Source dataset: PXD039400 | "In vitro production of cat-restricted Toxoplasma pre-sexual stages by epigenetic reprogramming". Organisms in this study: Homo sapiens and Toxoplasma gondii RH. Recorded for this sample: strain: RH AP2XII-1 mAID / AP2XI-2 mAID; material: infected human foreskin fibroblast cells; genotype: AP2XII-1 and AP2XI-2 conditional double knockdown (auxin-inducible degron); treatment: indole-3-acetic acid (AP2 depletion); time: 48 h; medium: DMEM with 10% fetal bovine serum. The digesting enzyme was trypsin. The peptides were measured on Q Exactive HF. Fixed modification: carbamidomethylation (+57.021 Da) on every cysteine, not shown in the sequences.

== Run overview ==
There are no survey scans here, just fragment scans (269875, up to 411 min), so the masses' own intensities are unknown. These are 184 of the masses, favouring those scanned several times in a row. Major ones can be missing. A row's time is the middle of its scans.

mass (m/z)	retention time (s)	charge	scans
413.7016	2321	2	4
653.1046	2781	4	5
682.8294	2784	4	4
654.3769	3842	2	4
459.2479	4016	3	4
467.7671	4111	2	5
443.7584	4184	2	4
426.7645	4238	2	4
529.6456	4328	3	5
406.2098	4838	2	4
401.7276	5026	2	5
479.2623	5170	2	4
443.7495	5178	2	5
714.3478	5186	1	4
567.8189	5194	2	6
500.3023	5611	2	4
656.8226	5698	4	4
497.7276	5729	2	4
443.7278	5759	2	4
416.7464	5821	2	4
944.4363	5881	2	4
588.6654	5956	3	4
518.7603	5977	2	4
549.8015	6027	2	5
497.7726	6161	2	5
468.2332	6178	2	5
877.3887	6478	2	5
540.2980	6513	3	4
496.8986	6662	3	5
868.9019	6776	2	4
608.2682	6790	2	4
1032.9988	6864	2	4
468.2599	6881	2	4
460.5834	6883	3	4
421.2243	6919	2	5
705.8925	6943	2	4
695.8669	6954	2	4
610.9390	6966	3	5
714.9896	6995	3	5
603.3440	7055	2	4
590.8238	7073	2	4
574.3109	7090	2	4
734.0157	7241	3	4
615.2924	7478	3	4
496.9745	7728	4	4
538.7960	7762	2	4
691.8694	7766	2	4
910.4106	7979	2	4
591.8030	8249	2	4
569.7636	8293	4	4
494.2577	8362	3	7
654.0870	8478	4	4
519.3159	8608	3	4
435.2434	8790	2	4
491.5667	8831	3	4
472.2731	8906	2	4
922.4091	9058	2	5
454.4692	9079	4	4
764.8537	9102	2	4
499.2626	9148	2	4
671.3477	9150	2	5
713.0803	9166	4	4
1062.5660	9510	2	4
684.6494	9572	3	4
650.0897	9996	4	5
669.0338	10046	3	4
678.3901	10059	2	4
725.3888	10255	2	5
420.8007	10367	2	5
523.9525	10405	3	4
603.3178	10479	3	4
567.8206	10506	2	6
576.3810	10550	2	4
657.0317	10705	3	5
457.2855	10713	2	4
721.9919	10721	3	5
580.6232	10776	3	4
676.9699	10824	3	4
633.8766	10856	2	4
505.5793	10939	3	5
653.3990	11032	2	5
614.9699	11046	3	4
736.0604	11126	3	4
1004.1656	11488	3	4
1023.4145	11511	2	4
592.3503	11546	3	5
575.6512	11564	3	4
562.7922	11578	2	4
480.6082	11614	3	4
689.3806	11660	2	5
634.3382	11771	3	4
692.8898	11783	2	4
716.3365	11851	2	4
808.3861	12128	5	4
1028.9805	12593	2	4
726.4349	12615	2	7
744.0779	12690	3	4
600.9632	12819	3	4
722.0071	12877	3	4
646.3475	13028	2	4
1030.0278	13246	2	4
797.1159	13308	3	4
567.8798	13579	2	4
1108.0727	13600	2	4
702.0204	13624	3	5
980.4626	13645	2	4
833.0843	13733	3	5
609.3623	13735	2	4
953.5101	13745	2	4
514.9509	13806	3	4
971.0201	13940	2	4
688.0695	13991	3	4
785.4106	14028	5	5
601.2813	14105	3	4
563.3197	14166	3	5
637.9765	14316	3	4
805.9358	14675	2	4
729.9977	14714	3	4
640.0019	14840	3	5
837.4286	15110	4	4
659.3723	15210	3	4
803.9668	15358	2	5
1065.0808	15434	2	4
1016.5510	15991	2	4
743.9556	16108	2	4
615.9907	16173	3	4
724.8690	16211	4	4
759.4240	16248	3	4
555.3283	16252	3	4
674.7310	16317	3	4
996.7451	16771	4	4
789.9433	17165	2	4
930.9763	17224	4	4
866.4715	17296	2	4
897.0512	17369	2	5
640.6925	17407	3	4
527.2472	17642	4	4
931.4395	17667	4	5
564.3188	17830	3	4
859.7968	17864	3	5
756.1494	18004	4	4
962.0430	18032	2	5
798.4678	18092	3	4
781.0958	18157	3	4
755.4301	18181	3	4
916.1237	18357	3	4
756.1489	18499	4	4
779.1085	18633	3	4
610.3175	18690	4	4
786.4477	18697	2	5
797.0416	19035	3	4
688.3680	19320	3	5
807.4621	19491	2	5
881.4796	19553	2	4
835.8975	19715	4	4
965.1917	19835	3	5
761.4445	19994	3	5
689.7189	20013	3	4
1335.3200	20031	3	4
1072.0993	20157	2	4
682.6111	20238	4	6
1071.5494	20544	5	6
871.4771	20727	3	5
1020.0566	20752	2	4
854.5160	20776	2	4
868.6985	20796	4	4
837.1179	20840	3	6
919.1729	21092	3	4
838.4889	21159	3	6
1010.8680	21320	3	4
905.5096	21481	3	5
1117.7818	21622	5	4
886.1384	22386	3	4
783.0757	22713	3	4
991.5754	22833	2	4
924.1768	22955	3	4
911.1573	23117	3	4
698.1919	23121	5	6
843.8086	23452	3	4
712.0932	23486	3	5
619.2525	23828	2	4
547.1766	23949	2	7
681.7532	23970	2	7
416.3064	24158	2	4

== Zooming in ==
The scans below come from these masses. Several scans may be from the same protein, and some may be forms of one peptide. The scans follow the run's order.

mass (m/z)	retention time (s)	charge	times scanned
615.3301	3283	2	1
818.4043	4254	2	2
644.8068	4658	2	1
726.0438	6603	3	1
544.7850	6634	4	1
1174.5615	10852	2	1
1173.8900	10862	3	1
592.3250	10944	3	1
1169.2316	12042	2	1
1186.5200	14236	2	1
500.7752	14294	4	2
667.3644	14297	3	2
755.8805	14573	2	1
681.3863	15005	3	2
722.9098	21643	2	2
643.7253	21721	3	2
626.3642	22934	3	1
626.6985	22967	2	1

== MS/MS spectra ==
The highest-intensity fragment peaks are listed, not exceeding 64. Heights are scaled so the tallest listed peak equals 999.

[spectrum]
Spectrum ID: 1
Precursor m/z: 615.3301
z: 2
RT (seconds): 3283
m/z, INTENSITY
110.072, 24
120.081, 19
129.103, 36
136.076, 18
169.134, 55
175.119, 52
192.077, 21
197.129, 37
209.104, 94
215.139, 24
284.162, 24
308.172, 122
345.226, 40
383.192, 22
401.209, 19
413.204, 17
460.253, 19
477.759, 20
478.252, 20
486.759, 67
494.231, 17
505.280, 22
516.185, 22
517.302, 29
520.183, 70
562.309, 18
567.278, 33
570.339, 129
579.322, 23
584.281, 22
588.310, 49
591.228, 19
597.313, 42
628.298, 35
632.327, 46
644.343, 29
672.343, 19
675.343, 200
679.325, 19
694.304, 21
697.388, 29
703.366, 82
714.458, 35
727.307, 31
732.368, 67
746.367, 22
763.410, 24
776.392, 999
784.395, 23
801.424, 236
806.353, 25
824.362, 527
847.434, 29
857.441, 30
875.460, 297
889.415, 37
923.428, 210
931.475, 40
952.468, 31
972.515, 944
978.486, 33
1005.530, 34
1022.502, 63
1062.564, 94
Candidate sequences:
* SGLPVTSQDAVR | 99%
Peak identities:
- y7+, 776.392
- y9+, 972.515
- y8+, 875.460
- y6+, 675.343
- y9++, 486.759
- int(PV-CO), 169.134
- y1+, 175.119
- y5+, 588.310
- y3+, 345.226
- int(PV), 197.129
- int(PVTSQD), 628.298
- y9-H2O++, 477.759
- y4+, 460.253
Apparently also in the isolation window: AHVVPCFDASK (2+, m/z 615.80): b2+ 209.104, b3+ 308.172, y5+ 567.278, y6+ 727.307, y7+ 824.362, y8+ 923.428, y9+ 1022.502

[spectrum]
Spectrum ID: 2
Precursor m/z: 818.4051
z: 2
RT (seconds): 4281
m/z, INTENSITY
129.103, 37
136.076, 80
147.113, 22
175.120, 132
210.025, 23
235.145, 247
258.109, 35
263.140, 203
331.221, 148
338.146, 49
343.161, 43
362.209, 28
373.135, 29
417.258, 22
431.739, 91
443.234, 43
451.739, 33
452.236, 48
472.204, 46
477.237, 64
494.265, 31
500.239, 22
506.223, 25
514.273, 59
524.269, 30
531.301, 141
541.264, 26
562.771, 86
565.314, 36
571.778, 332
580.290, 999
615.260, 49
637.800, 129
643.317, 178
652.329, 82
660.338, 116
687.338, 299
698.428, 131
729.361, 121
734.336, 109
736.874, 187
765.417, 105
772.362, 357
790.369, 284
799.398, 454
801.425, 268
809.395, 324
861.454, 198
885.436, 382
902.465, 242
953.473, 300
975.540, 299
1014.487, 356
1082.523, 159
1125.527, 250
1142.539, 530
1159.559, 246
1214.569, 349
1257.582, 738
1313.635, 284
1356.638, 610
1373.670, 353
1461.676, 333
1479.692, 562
Candidate sequences:
* YVVDQEIEEAERR | 99%
Peak identities:
- y9++, 580.290
- y10-NH3+, 1257.582
- y11-NH3+, 1356.638
- y9-NH3+, 1142.539
- y7-NH3+, 885.436
- y6-NH3+, 772.362
- y8-NH3+, 1014.487
- y11+, 1373.670
- b12+, 1461.676
- y9-NH3++, 571.778
- p-H2O++, 809.395
- y11++, 687.338
- a2+, 235.145
- y7+, 902.465
- b2+, 263.140
- y12++, 736.874
- y5-NH3+, 643.317
- y2+, 331.221
- y4+, 531.301
- y1+, 175.120
- y10++, 637.800
- y5+, 660.338
- b6+, 734.336
- imm. Y, 136.076
- b4+, 477.237
- y4-NH3+, 514.273
- int(VDQE), 472.204
- y3-NH3+, 443.234
- int(VDQ), 343.161
- int(QE), 258.109
- y7++, 451.739
- int(DQE), 373.135
- b3+, 362.209
- int(QEIE), 500.239

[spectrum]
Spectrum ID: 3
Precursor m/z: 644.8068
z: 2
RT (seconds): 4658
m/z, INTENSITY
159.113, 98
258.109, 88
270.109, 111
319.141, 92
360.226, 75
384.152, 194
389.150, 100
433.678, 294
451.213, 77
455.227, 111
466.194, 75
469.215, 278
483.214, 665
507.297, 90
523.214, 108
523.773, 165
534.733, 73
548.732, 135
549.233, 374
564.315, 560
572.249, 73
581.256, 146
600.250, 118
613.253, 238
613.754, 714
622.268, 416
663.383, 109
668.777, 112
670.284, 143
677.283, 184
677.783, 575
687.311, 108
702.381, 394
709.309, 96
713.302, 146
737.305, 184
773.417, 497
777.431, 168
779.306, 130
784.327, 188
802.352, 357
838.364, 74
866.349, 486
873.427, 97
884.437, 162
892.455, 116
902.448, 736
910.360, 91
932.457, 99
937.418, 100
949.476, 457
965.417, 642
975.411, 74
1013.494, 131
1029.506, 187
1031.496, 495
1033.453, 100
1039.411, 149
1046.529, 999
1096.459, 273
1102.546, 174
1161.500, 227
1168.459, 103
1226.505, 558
Candidate sequences:
* DAAEEAGEDLLR | 90%
Peak identities:
- y8+, 902.448
- y7+, 773.417
- y9+, 1031.496
- y6+, 702.381
- y10+, 1102.546
- y8-H2O+, 884.437
- y9-H2O+, 1013.494
- b3+, 258.109

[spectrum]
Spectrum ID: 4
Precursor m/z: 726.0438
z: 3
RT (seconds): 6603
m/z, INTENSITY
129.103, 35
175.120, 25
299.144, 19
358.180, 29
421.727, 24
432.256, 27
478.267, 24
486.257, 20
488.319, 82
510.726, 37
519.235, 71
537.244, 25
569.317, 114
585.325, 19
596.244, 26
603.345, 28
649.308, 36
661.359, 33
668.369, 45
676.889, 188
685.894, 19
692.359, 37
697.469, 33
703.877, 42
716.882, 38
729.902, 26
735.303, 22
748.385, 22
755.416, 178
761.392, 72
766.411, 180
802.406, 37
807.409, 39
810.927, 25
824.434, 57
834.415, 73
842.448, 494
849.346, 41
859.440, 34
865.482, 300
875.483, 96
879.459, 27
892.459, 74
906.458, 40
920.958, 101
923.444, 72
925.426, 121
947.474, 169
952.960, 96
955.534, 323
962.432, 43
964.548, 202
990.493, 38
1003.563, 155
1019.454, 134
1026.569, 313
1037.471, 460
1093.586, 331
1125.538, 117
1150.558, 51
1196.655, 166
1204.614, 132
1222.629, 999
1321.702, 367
Candidate sequences:
* EAAGHASENLGLALSSVHSAVR | 90%
Peak identities:
- y8+, 842.448
- b11+, 1037.471
- y9+, 955.534
- y10+, 1026.569
- y7+, 755.416
- y12+, 1196.655
- b11-H2O+, 1019.454
- y5+, 569.317
- b11++, 519.235
- y8-H2O+, 824.434
- b12+, 1150.558
- b10-H2O+, 962.432
- b9-H2O+, 849.346
- b11-NH3++, 510.726
- y4+, 432.256
- b6+, 537.244
- y1+, 175.120
- y8++, 421.727
- y9++, 478.267
- b8-H2O+, 735.303
Apparently also in the isolation window: KVEEVVYDLSIR (2+, m/z 725.40): b4+ 486.257, y4+ 488.319, b5+ 585.325, y5+ 603.345, y6+ 766.411, y7+ 865.482, y8+ 964.548, y9+ 1093.586, y10+ 1222.629, y11+ 1321.702

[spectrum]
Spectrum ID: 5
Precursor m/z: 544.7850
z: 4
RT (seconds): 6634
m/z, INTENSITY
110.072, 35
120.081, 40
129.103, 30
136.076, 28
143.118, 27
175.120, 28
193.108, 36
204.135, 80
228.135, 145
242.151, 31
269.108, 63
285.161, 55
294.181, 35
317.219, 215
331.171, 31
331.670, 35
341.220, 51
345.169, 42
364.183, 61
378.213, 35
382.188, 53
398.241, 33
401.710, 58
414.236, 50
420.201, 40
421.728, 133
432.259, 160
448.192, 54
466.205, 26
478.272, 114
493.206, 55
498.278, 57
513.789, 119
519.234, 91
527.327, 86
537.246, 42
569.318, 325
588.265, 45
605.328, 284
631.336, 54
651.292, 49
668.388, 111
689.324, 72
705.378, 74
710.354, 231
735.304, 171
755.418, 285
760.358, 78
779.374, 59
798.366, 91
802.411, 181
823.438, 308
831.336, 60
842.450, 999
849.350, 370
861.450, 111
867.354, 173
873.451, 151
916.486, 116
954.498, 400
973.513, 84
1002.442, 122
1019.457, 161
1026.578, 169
Same neutral mass as scan 4, in a different charge state. Recurring here: scan 4's y1+, y4+, y5+, y7+, y8+, y8++, y9++ and y10+.
Candidate sequences:
* EAAGHASENLGLALSSVHSAVR | 99%
Peak identities:
- y8+, 842.450
- b9-H2O+, 849.350
- y5+, 569.318
- y7+, 755.418
- b9+, 867.354
- b8-H2O+, 735.304
- y10+, 1026.578
- b11-H2O+, 1019.457
- y4+, 432.259
- int(NL), 228.135
- y8++, 421.728
- y10++, 513.789
- y9++, 478.272
- y6+, 668.388
- b11++, 519.234
- y5++, 285.161
- b5-H2O+, 448.192
- b6+, 537.246
- imm. H, 110.072
- y7++, 378.213
- int(NLGL), 398.241
- int(GLA), 242.151
- y1+, 175.120
- b5+, 466.205

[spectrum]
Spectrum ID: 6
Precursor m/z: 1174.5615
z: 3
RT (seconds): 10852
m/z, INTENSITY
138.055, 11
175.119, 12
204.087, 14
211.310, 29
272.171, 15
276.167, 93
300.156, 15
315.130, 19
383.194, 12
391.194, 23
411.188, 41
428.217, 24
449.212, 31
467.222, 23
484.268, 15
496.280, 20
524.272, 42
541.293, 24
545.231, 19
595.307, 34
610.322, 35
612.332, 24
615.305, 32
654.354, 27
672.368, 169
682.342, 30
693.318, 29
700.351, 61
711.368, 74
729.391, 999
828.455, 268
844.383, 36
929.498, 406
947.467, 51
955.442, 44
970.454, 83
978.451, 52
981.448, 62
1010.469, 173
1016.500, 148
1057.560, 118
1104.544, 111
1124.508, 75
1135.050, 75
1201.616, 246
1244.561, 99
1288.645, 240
Candidate sequences:
* QGELLASFTSPGGPGTPESGVDM[Oxidation]SGSQTVGPLADTR via the M+2 peak | 85%
* something unlisted | 15%
Peak identities:
- y7+, 729.391
- y9+, 929.498
- y8+, 828.455
- y12+, 1201.616
- y13+, 1288.645
- y20++, 1010.469
- y6+, 672.368
- b10-H2O+, 1016.500
- y10+, 1057.560
- y2+, 276.167
- y7-H2O+, 711.368
- b9+, 947.467
- b5-NH3+, 524.272
- b4-NH3+, 411.188
- b6-NH3+, 595.307
- b7-NH3+, 682.342
- y6-H2O+, 654.354
- b4+, 428.217
- b6+, 612.332
- b5+, 541.293
- y3+, 391.194
- int(PGGPGT), 467.222
- b3+, 315.130
- int(GEL), 300.156
- y1+, 175.119

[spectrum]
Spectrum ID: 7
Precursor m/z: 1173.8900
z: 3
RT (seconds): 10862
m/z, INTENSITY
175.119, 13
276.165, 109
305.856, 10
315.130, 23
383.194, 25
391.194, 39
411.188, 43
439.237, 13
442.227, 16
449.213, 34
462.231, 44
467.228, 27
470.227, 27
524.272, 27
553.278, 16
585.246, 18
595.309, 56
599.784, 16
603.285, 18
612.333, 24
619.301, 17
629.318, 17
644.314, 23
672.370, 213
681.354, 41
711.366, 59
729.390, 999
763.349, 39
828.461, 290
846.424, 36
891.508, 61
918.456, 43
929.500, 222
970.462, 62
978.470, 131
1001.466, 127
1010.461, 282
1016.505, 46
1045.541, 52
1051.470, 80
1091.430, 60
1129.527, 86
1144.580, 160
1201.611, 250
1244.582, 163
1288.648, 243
Candidate sequences:
* QGELLASFTSPGGPGTPESGVDM[Oxidation]SGSQTVGPLADTR | 90%
Peak identities:
- y7+, 729.390
- y8+, 828.461
- y20++, 1010.461
- y12+, 1201.611
- y13+, 1288.648
- y9+, 929.500
- y6+, 672.370
- y11+, 1144.580
- y20-CH4SO++, 978.470
- y20-H2O++, 1001.466
- y2+, 276.165
- y23-NH3++, 1129.527
- y7-H2O+, 711.366
- b6-NH3+, 595.309
- b10-H2O+, 1016.505
- y4+, 462.231
- b4-NH3+, 411.188
- b7-H2O+, 681.354
- y3+, 391.194
- b8+, 846.424
- b5-NH3+, 524.272
- int(PESGV), 470.227
- b6+, 612.333
- b3+, 315.130
- y1+, 175.119

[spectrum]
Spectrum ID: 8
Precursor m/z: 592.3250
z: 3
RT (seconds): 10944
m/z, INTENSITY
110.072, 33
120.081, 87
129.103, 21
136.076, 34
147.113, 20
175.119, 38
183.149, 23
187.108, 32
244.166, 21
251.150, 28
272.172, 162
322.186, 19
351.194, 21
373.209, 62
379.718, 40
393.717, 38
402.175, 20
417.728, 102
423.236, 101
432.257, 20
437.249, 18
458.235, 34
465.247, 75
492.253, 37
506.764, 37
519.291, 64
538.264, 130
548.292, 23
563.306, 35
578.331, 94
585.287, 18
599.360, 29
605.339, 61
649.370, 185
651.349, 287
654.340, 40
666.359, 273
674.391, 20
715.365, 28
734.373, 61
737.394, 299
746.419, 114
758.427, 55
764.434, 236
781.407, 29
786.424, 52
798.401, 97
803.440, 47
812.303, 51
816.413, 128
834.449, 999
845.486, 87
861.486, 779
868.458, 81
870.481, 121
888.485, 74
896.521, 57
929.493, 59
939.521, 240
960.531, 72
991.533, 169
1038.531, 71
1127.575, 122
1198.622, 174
Candidate sequences: unidentified
Some peaks fit a peptide that may have been co-isolated: DVLHIAHEPLLDTFR (3+, m/z 592.65): y1+ 175.119, y2+ 322.186, y3+ 423.236, b4+ 465.247, y4+ 538.264, b5+ 578.331, b6+ 649.370, y5+ 651.349, y6+ 764.434, b7+ 786.424, y7+ 861.486, y10+ 1198.622

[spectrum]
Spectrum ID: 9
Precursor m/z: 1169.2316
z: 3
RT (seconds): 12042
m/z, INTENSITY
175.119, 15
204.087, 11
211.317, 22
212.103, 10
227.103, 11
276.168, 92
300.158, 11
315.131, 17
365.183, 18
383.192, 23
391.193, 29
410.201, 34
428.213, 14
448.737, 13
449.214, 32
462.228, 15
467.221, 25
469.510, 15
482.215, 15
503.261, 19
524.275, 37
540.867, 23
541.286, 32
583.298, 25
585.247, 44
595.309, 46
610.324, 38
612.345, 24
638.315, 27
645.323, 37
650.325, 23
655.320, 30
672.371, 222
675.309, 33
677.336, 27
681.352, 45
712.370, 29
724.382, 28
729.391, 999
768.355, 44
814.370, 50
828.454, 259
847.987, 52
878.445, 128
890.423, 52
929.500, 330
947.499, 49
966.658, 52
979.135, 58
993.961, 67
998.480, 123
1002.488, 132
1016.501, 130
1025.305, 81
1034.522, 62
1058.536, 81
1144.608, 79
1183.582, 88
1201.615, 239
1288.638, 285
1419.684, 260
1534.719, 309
Candidate sequences:
* QGELLASFTSPGGPGTPESGVDMSGSQTVGPLADTR via the M+2 peak | 99%
Peak identities:
- y7+, 729.391
- y9+, 929.500
- y15+, 1534.719
- y13+, 1288.638
- y14+, 1419.684
- y8+, 828.454
- y12+, 1201.615
- y6+, 672.371
- y20++, 1002.488
- b10-H2O+, 1016.501
- y2+, 276.168
- y11+, 1144.608
- y20-NH3++, 993.961
- b10+, 1034.522
- b9+, 947.499
- b6-NH3+, 595.309
- b7-H2O+, 681.352
- b5-NH3+, 524.275
- b4-H2O+, 410.201
- y7-NH3+, 712.370
- y3+, 391.193
- b6+, 612.345
- b3+, 315.131
- y1+, 175.119
- y4+, 462.228
- b4+, 428.213
- int(GEL), 300.158
- int(PE), 227.103
- int(PGG), 212.103

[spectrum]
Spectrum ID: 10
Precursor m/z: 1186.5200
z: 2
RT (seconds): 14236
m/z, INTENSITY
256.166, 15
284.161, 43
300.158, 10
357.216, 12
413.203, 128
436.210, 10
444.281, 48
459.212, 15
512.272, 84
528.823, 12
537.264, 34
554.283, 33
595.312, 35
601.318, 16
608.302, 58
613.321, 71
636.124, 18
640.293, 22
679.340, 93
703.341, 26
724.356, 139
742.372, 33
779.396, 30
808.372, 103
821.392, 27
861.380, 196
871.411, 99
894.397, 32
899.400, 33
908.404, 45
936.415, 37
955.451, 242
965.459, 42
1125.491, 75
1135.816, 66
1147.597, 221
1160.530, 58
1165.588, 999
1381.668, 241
Candidate sequences:
* STQDDADEESEPIFEAATSSSR | 90%
Peak identities:
- y11+, 1165.588
- y9+, 955.451
- y13+, 1381.668
- y7+, 679.340
- y6+, 608.302
- y5+, 537.264

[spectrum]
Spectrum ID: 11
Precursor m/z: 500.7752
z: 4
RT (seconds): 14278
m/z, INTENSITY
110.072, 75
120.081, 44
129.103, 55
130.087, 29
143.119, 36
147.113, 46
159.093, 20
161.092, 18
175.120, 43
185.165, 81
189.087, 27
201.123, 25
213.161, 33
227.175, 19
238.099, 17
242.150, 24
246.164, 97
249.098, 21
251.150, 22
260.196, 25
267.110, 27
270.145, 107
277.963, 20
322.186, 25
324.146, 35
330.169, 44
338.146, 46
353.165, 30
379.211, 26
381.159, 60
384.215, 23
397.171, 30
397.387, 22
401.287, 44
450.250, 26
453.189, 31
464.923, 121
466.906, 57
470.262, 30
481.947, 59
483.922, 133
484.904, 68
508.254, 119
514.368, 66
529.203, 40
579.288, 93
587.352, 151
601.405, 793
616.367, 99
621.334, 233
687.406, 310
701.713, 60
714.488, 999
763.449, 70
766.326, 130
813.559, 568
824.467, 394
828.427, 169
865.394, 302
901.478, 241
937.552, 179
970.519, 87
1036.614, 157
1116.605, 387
Candidate sequences:
* VAEHWQNVVLHALQEVK | 90%
Peak identities:
- y7+, 824.467
- y6+, 687.406
- b7+, 865.394
- y8+, 937.552
- y9+, 1036.614
- y5+, 616.367
- imm. H, 110.072
- y1-H2O+, 129.103
- int(AEH), 338.146
- y1+, 147.113
- a2+, 143.119
- int(EHW), 453.189
- int(LQEV), 470.262
- y1-NH3+, 130.087
- int(HALQ), 450.250
- int(LHA), 322.186
- imm. W, 159.093

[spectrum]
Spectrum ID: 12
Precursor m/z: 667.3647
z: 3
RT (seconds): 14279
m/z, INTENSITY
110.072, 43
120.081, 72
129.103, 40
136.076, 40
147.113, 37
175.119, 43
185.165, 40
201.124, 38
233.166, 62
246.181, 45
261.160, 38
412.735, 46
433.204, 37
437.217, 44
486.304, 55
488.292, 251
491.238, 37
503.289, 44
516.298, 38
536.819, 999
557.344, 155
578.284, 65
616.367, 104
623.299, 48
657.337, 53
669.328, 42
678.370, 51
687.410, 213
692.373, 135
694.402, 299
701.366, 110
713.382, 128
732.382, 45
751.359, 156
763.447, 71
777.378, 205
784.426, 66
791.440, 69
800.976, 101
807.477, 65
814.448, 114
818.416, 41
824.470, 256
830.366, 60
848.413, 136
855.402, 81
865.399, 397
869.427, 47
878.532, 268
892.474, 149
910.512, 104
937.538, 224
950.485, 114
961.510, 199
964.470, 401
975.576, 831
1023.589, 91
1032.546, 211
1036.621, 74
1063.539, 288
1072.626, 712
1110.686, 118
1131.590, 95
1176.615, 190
The same neutral mass as scan 11, at another charge and at about the same time. The peaks in common include that scan's b7+, y1+, y5+, y6+, y7+, y8+ and y9+.
Candidate sequences:
* VAEHWQNVVLHALQEVK | 99%
Peak identities:
- b8+, 964.470
- b7+, 865.399
- b9+, 1063.539
- y7+, 824.470
- y8+, 937.538
- y6+, 687.410
- b10+, 1176.615
- b6+, 751.359
- y5+, 616.367
- y9+, 1036.621
- b11++, 657.337
- b5+, 623.299
- b15-NH3++, 869.427
- y7++, 412.735
- y2+, 246.181
- b4+, 437.217
- y4+, 503.289
- imm. H, 110.072
- y1-H2O+, 129.103
- b7++, 433.204
- y1+, 147.113

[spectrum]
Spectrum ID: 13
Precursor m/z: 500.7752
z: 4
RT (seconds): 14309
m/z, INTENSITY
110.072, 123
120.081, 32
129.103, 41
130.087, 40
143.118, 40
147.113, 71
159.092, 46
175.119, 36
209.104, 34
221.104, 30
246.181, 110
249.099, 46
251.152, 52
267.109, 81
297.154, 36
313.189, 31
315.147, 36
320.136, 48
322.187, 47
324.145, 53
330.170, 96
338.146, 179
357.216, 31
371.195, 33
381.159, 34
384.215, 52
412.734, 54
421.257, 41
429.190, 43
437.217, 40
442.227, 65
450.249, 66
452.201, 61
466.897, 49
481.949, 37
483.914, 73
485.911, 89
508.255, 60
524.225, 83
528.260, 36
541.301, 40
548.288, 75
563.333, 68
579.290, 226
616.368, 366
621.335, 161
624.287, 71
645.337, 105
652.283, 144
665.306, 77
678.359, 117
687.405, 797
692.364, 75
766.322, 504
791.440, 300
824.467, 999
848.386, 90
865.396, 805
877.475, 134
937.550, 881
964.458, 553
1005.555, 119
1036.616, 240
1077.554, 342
The same precursor as scan 11. Shared peaks include that scan's b7+, y1+, y5+, y6+, y7+, y8+ and y9+.
Candidate sequences:
* VAEHWQNVVLHALQEVK | 99%
Peak identities:
- y7+, 824.467
- y8+, 937.550
- b7+, 865.396
- y6+, 687.405
- b8+, 964.458
- y5+, 616.368
- y9+, 1036.616
- int(AEH), 338.146
- imm. H, 110.072
- y2+, 246.181
- int(AEHW), 524.225
- int(EH), 267.109
- y1+, 147.113
- int(HALQ), 450.249
- int(ALQE), 442.227
- y7++, 412.734
- int(HW), 324.145
- int(LH), 251.152
- int(AEH-H2O), 320.136
- int(LHA), 322.187
- imm. W, 159.092
- int(EH-H2O), 249.099
- int(WQN), 429.190
- int(VLHA), 421.257
- y1-H2O+, 129.103
- b4+, 437.217
- a2+, 143.118
- y1-NH3+, 130.087
- int(WQNV), 528.260
- int(WQ), 315.147
- int(HA), 209.104
- int(LQE), 371.195
- y8+++, 313.189
- y3-H2O+, 357.216

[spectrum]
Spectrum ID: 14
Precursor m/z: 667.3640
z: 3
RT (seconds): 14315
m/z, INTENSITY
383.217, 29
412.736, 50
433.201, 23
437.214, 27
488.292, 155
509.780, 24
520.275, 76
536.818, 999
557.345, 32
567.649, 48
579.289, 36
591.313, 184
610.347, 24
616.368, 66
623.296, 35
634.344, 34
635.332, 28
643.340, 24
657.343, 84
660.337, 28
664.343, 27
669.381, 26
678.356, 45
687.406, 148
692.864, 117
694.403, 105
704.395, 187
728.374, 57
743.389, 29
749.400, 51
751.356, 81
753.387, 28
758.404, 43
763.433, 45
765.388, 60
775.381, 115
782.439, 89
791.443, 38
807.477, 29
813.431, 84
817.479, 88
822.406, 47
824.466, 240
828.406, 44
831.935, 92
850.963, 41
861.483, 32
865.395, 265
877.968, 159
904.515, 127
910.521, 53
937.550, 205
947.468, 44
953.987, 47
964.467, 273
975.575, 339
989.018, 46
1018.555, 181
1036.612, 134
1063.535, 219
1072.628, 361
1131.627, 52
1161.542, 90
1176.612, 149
The same neutral mass as scan 11, in a different charge state. Recurring here: that scan's b7+, y5+, y6+, y7+, y8+ and y9+.
Candidate sequences:
* VAEHWQNVVLHALQEVK | 99%
Peak identities:
- b8+, 964.467
- b7+, 865.395
- y7+, 824.466
- b9+, 1063.535
- y8+, 937.550
- b10+, 1176.612
- y6+, 687.406
- y9+, 1036.612
- b12++, 692.864
- y13++, 782.439
- b11++, 657.343
- b14++, 813.431
- b6+, 751.356
- y5+, 616.368
- b13++, 749.400
- y7++, 412.736
- y14+++, 567.649
- y14++, 850.963
- b5+, 623.296
- y16+++, 634.344
- b4+, 437.214
- b7++, 433.201

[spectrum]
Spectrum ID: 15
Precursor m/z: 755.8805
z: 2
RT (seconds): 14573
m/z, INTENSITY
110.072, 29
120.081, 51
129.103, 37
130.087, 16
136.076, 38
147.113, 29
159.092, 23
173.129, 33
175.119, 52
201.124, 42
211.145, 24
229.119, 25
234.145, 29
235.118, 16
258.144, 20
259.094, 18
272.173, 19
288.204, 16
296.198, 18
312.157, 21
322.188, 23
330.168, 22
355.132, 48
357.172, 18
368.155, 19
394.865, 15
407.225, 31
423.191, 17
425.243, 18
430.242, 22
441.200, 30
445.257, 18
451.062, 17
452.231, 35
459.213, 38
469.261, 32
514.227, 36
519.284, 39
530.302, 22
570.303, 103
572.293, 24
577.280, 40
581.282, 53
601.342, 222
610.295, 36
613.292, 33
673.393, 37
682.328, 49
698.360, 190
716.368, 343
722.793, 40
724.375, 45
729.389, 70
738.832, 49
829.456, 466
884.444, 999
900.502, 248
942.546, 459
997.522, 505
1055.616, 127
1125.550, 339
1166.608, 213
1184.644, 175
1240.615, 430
Candidate sequences:
* AAQNEIWQTFFR | 99%
Peak identities:
- y6+, 884.444
- y7+, 997.522
- y9+, 1240.615
- y5+, 698.360
- y4+, 570.303
- y1+, 175.119
- imm. F, 120.081
- b5+, 514.227
- y3-NH3+, 452.231
- y3+, 469.261
- imm. W, 159.092
- y2+, 322.188
- b4-NH3+, 368.155

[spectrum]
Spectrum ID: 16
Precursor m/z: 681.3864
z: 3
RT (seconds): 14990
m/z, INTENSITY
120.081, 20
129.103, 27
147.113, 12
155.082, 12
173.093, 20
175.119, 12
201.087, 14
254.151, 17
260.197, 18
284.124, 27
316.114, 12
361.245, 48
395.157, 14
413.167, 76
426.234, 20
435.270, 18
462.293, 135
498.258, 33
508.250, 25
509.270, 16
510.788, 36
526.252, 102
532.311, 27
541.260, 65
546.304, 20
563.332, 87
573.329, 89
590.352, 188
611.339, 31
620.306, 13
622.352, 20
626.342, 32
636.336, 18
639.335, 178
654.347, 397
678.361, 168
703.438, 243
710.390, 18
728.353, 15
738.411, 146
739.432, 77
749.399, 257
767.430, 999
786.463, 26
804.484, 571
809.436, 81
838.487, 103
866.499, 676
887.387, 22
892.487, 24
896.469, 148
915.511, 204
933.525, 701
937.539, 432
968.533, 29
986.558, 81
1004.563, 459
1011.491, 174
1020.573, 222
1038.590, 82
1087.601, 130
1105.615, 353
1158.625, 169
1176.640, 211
Candidate sequences:
* KPGEEILVATAETLQTTLK | 99%
Peak identities:
- b7+, 767.430
- y8+, 933.525
- b8+, 866.499
- y7+, 804.484
- y9+, 1004.563
- b9+, 937.539
- b6+, 654.347
- y10+, 1105.615
- y6+, 703.438
- b10-H2O+, 1020.573
- y11+, 1176.640
- y8-H2O+, 915.511
- y5+, 590.352
- int(PGEEIL), 639.335
- y4+, 462.293
- y10-H2O+, 1087.601
- int(PGEEI), 526.252
- y5-NH3+, 573.329
- b10+, 1038.590
- y9-H2O+, 986.558
- a7+, 739.432
- int(PGEE), 413.167
- b5+, 541.260
- y3+, 361.245
- b10-H2O++, 510.788
- y1-H2O+, 129.103
- int(PGE), 284.124
- int(AT), 173.093
- b11-H2O++, 546.304
- b6-H2O+, 636.336
- y2+, 260.197
- int(AE), 201.087
- int(GEE), 316.114
- y1+, 147.113
- int(PG), 155.082

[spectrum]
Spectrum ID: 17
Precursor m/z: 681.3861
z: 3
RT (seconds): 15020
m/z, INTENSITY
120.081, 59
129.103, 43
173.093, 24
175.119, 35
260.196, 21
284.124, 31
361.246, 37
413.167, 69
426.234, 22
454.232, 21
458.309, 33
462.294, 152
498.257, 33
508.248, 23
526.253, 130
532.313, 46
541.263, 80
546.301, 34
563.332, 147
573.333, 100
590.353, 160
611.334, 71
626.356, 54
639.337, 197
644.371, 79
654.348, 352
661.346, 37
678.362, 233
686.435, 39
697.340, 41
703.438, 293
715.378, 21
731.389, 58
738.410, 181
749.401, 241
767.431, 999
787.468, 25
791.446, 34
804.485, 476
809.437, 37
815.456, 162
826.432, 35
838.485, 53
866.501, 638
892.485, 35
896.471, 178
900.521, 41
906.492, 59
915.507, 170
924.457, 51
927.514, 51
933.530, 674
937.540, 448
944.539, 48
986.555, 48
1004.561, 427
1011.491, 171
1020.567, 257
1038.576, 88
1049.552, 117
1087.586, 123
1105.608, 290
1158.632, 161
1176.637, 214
The same precursor as scan 16. Recurring here: that scan's y3+, y4+, y5+, y6+, y7+, y8+, y9+ and y10+.
Candidate sequences:
* KPGEEILVATAETLQTTLK | 99%
Peak identities:
- b7+, 767.431
- y8+, 933.530
- b8+, 866.501
- y7+, 804.485
- b9+, 937.540
- y9+, 1004.561
- b6+, 654.348
- y6+, 703.438
- y10+, 1105.608
- b10-H2O+, 1020.567
- int(PGEEIL), 639.337
- y8-H2O+, 915.507
- y11-H2O+, 1158.632
- y5+, 590.353
- y4+, 462.294
- int(PGEEI), 526.253
- b10+, 1038.576
- b5+, 541.263
- int(PGEE), 413.167
- a6+, 626.356
- y9-H2O+, 986.555
- y1-H2O+, 129.103
- y3+, 361.246
- int(PGE), 284.124
- int(AT), 173.093
- y2+, 260.196

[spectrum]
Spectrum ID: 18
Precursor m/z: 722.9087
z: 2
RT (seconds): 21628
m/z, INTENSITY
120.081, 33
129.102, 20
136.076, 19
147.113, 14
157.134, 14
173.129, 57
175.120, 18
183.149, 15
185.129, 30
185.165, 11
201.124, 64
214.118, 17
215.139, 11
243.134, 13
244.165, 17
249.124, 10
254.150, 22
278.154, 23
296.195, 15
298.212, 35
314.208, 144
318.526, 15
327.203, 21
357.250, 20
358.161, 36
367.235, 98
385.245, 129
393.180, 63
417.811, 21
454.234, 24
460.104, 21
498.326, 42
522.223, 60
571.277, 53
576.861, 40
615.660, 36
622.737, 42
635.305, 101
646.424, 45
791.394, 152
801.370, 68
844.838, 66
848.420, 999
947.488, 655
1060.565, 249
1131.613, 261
Candidate sequences:
* SILALVGGVLEDMK | 99%
Peak identities:
- y8+, 848.420
- y9+, 947.488
- y11+, 1131.613
- y10+, 1060.565
- y7+, 791.394
- b3+, 314.208
- b4+, 385.245
- y5+, 635.305
- b4-H2O+, 367.235
- b2+, 201.124
- y3+, 393.180
- y4+, 522.223
- a2+, 173.129
- b5+, 498.326
- int(LED), 358.161
- int(ILA), 298.212
- int(LA), 185.129
- y2+, 278.154
- int(LVGG), 327.203
- a4+, 357.250
- y1-H2O+, 129.102
- int(VGG), 214.118
- b3-H2O+, 296.195
- y1+, 147.113
- int(LA-CO), 157.134
- int(LE), 243.134
- int(LE-CO), 215.139

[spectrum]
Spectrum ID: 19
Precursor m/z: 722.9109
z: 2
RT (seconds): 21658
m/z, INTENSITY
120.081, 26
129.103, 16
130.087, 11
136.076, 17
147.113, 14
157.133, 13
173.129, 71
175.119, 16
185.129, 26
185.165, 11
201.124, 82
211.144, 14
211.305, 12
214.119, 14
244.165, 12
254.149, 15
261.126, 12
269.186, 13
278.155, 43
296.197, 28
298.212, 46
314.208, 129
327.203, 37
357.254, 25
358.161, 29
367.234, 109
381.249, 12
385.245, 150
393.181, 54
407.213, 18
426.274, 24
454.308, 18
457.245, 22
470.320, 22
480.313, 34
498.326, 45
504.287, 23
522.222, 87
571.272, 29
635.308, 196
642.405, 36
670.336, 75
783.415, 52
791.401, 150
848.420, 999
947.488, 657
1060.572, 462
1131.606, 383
The same precursor as scan 18. The peaks in common include scan 18's y3+, y4+, y5+, y7+, y8+, y9+, y10+ and y11+.
Candidate sequences:
* SILALVGGVLEDMK | 99%
Peak identities:
- y8+, 848.420
- y9+, 947.488
- y10+, 1060.572
- y11+, 1131.606
- y5+, 635.308
- b4+, 385.245
- y7+, 791.401
- b3+, 314.208
- b4-H2O+, 367.234
- y4+, 522.222
- b2+, 201.124
- a2+, 173.129
- y3+, 393.181
- int(ILA), 298.212
- b5+, 498.326
- y2+, 278.155
- int(LVGG), 327.203
- int(LED), 358.161
- b3-H2O+, 296.197
- int(LA), 185.129
- y1-H2O+, 129.103
- y1+, 147.113
- int(VGG), 214.119
- int(LA-CO), 157.133
- y2-NH3+, 261.126
- y1-NH3+, 130.087

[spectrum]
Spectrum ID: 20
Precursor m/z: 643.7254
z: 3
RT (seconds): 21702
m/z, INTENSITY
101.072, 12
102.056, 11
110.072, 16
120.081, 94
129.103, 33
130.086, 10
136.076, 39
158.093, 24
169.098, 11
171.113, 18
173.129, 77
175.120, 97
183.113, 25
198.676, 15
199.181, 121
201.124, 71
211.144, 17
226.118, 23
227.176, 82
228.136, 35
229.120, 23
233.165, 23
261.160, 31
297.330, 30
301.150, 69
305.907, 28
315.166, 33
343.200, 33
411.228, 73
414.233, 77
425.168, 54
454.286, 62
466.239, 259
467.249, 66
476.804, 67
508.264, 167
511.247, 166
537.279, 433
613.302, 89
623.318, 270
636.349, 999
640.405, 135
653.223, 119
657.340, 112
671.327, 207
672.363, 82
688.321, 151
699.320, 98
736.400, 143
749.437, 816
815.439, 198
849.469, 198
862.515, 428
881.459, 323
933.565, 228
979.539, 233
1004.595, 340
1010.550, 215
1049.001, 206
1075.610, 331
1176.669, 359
Candidate sequences:
* LILTGAAITAAALLVAYQR | 99%
Peak identities:
- y5+, 636.349
- y6+, 749.437
- y4+, 537.279
- y7+, 862.515
- y11+, 1176.669
- y9+, 1004.595
- y10+, 1075.610
- y3+, 466.239
- y8+, 933.565
- b7+, 640.405
- a2+, 199.181
- y1+, 175.120
- b2+, 227.176
- int(TGAA), 301.150
- imm. Y, 136.076
- int(TAAA), 315.166
- int(LTGA), 343.200
- y1-NH3+, 158.093
- int(VA), 171.113
- imm. Q, 101.072

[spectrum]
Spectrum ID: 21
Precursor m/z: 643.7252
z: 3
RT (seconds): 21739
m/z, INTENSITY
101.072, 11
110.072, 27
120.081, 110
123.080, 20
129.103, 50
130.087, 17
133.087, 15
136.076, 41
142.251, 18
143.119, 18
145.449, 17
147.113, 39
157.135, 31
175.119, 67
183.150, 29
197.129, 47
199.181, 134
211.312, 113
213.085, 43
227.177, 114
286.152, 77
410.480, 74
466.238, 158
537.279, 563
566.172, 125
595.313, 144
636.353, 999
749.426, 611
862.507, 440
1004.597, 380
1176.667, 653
The same precursor as scan 20. The peaks in common include scan 20's y1+, y3+, y4+, y5+, y6+, y7+, y9+ and y11+.
Candidate sequences:
* LILTGAAITAAALLVAYQR | 99%
Peak identities:
- y5+, 636.353
- y11+, 1176.667
- y6+, 749.426
- y4+, 537.279
- y7+, 862.507
- y9+, 1004.597
- y3+, 466.238
- a2+, 199.181
- b2+, 227.177
- y2-NH3+, 286.152
- y1+, 175.119
- imm. Y, 136.076
- imm. Q, 101.072

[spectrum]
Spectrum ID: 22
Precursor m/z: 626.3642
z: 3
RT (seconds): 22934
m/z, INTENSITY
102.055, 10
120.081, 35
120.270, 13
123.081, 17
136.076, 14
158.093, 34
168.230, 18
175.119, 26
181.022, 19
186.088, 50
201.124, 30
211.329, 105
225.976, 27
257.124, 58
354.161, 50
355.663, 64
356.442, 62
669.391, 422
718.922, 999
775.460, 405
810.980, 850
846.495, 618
Candidate sequences:
* NAAALVAGLSVVFYGLRR | 90%
Peak identities:
- y13++, 718.922
- y15++, 810.980
- y16++, 846.495
- y12++, 669.391
- y14++, 775.460
- b3+, 257.124
- b2+, 186.088
- imm. F, 120.081
- a2+, 158.093
- int(LS), 201.124
- y1+, 175.119
- imm. Y, 136.076

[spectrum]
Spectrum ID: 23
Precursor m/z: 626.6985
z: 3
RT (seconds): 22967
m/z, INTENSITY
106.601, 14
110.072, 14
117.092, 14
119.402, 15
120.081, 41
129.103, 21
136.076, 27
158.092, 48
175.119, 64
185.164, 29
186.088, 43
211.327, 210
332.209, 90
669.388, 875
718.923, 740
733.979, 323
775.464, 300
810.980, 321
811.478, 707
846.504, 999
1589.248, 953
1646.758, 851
Candidate sequences:
* NAAALVAGLSVVFYGLRR via the M+1 peak | 90%
Peak identities:
- y16++, 846.504
- y12++, 669.388
- y13++, 718.923
- y15++ 13C, 811.478
- y15++, 810.980
- y14++, 775.464
- y1+, 175.119
- a2+, 158.092
- b2+, 186.088
- imm. F, 120.081
- imm. Y, 136.076

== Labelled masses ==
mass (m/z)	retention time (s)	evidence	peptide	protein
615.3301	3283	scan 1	SGLPVTSQDAVR	Transmembrane protein (A0A7J6K7B8)
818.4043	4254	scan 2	YVVDQEIEEAERR	Transmembrane protein (A0A7J6K7B8)
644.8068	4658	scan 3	DAAEEAGEDLLR	Transmembrane protein (A0A7J6K7B8)
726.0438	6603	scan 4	EAAGHASENLGLALSSVHSAVR	Transmembrane protein (A0A7J6K7B8)
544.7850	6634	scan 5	EAAGHASENLGLALSSVHSAVR	Transmembrane protein (A0A7J6K7B8)
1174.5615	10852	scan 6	QGELLASFTSPGGPGTPESGVDM[Oxidation]SGSQTVGPLADTR via the M+2 peak	Transmembrane protein (A0A7J6K7B8)
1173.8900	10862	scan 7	QGELLASFTSPGGPGTPESGVDM[Oxidation]SGSQTVGPLADTR	Transmembrane protein (A0A7J6K7B8)
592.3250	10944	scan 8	unassigned	-
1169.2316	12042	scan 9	QGELLASFTSPGGPGTPESGVDMSGSQTVGPLADTR via the M+2 peak	Transmembrane protein (A0A7J6K7B8)
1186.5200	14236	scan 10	STQDDADEESEPIFEAATSSSR	Transmembrane protein (A0A7J6K7B8)
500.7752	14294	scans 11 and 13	VAEHWQNVVLHALQEVK	Transmembrane protein (A0A7J6K7B8)
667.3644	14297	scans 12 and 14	VAEHWQNVVLHALQEVK	Transmembrane protein (A0A7J6K7B8)
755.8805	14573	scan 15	AAQNEIWQTFFR	TCIRG1
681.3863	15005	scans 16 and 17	KPGEEILVATAETLQTTLK	Transmembrane protein (A0A7J6K7B8)
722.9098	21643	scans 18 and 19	SILALVGGVLEDMK	Transmembrane protein (A0A7J6K7B8)
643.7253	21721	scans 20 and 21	LILTGAAITAAALLVAYQR	Transmembrane protein (A0A7J6K7B8)
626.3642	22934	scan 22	NAAALVAGLSVVFYGLRR	Transmembrane protein (A0A7J6K7B8)
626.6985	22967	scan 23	NAAALVAGLSVVFYGLRR via the M+1 peak	Transmembrane protein (A0A7J6K7B8)

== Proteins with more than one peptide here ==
- Scans 1, 2, 3, 4, 5, 6, 7, 9, 10, 11, 12, 13, 14, 16, 17, 18, 19, 20, 21, 22 and 23: 11 peptides of Transmembrane protein (TGRH88_037470, A0A7J6K7B8, Toxoplasma gondii). These scans cover residues 52-73, 160-178, 195-247, 251-268, 317-341, 386-438 and 444-457 of its 1350 residues.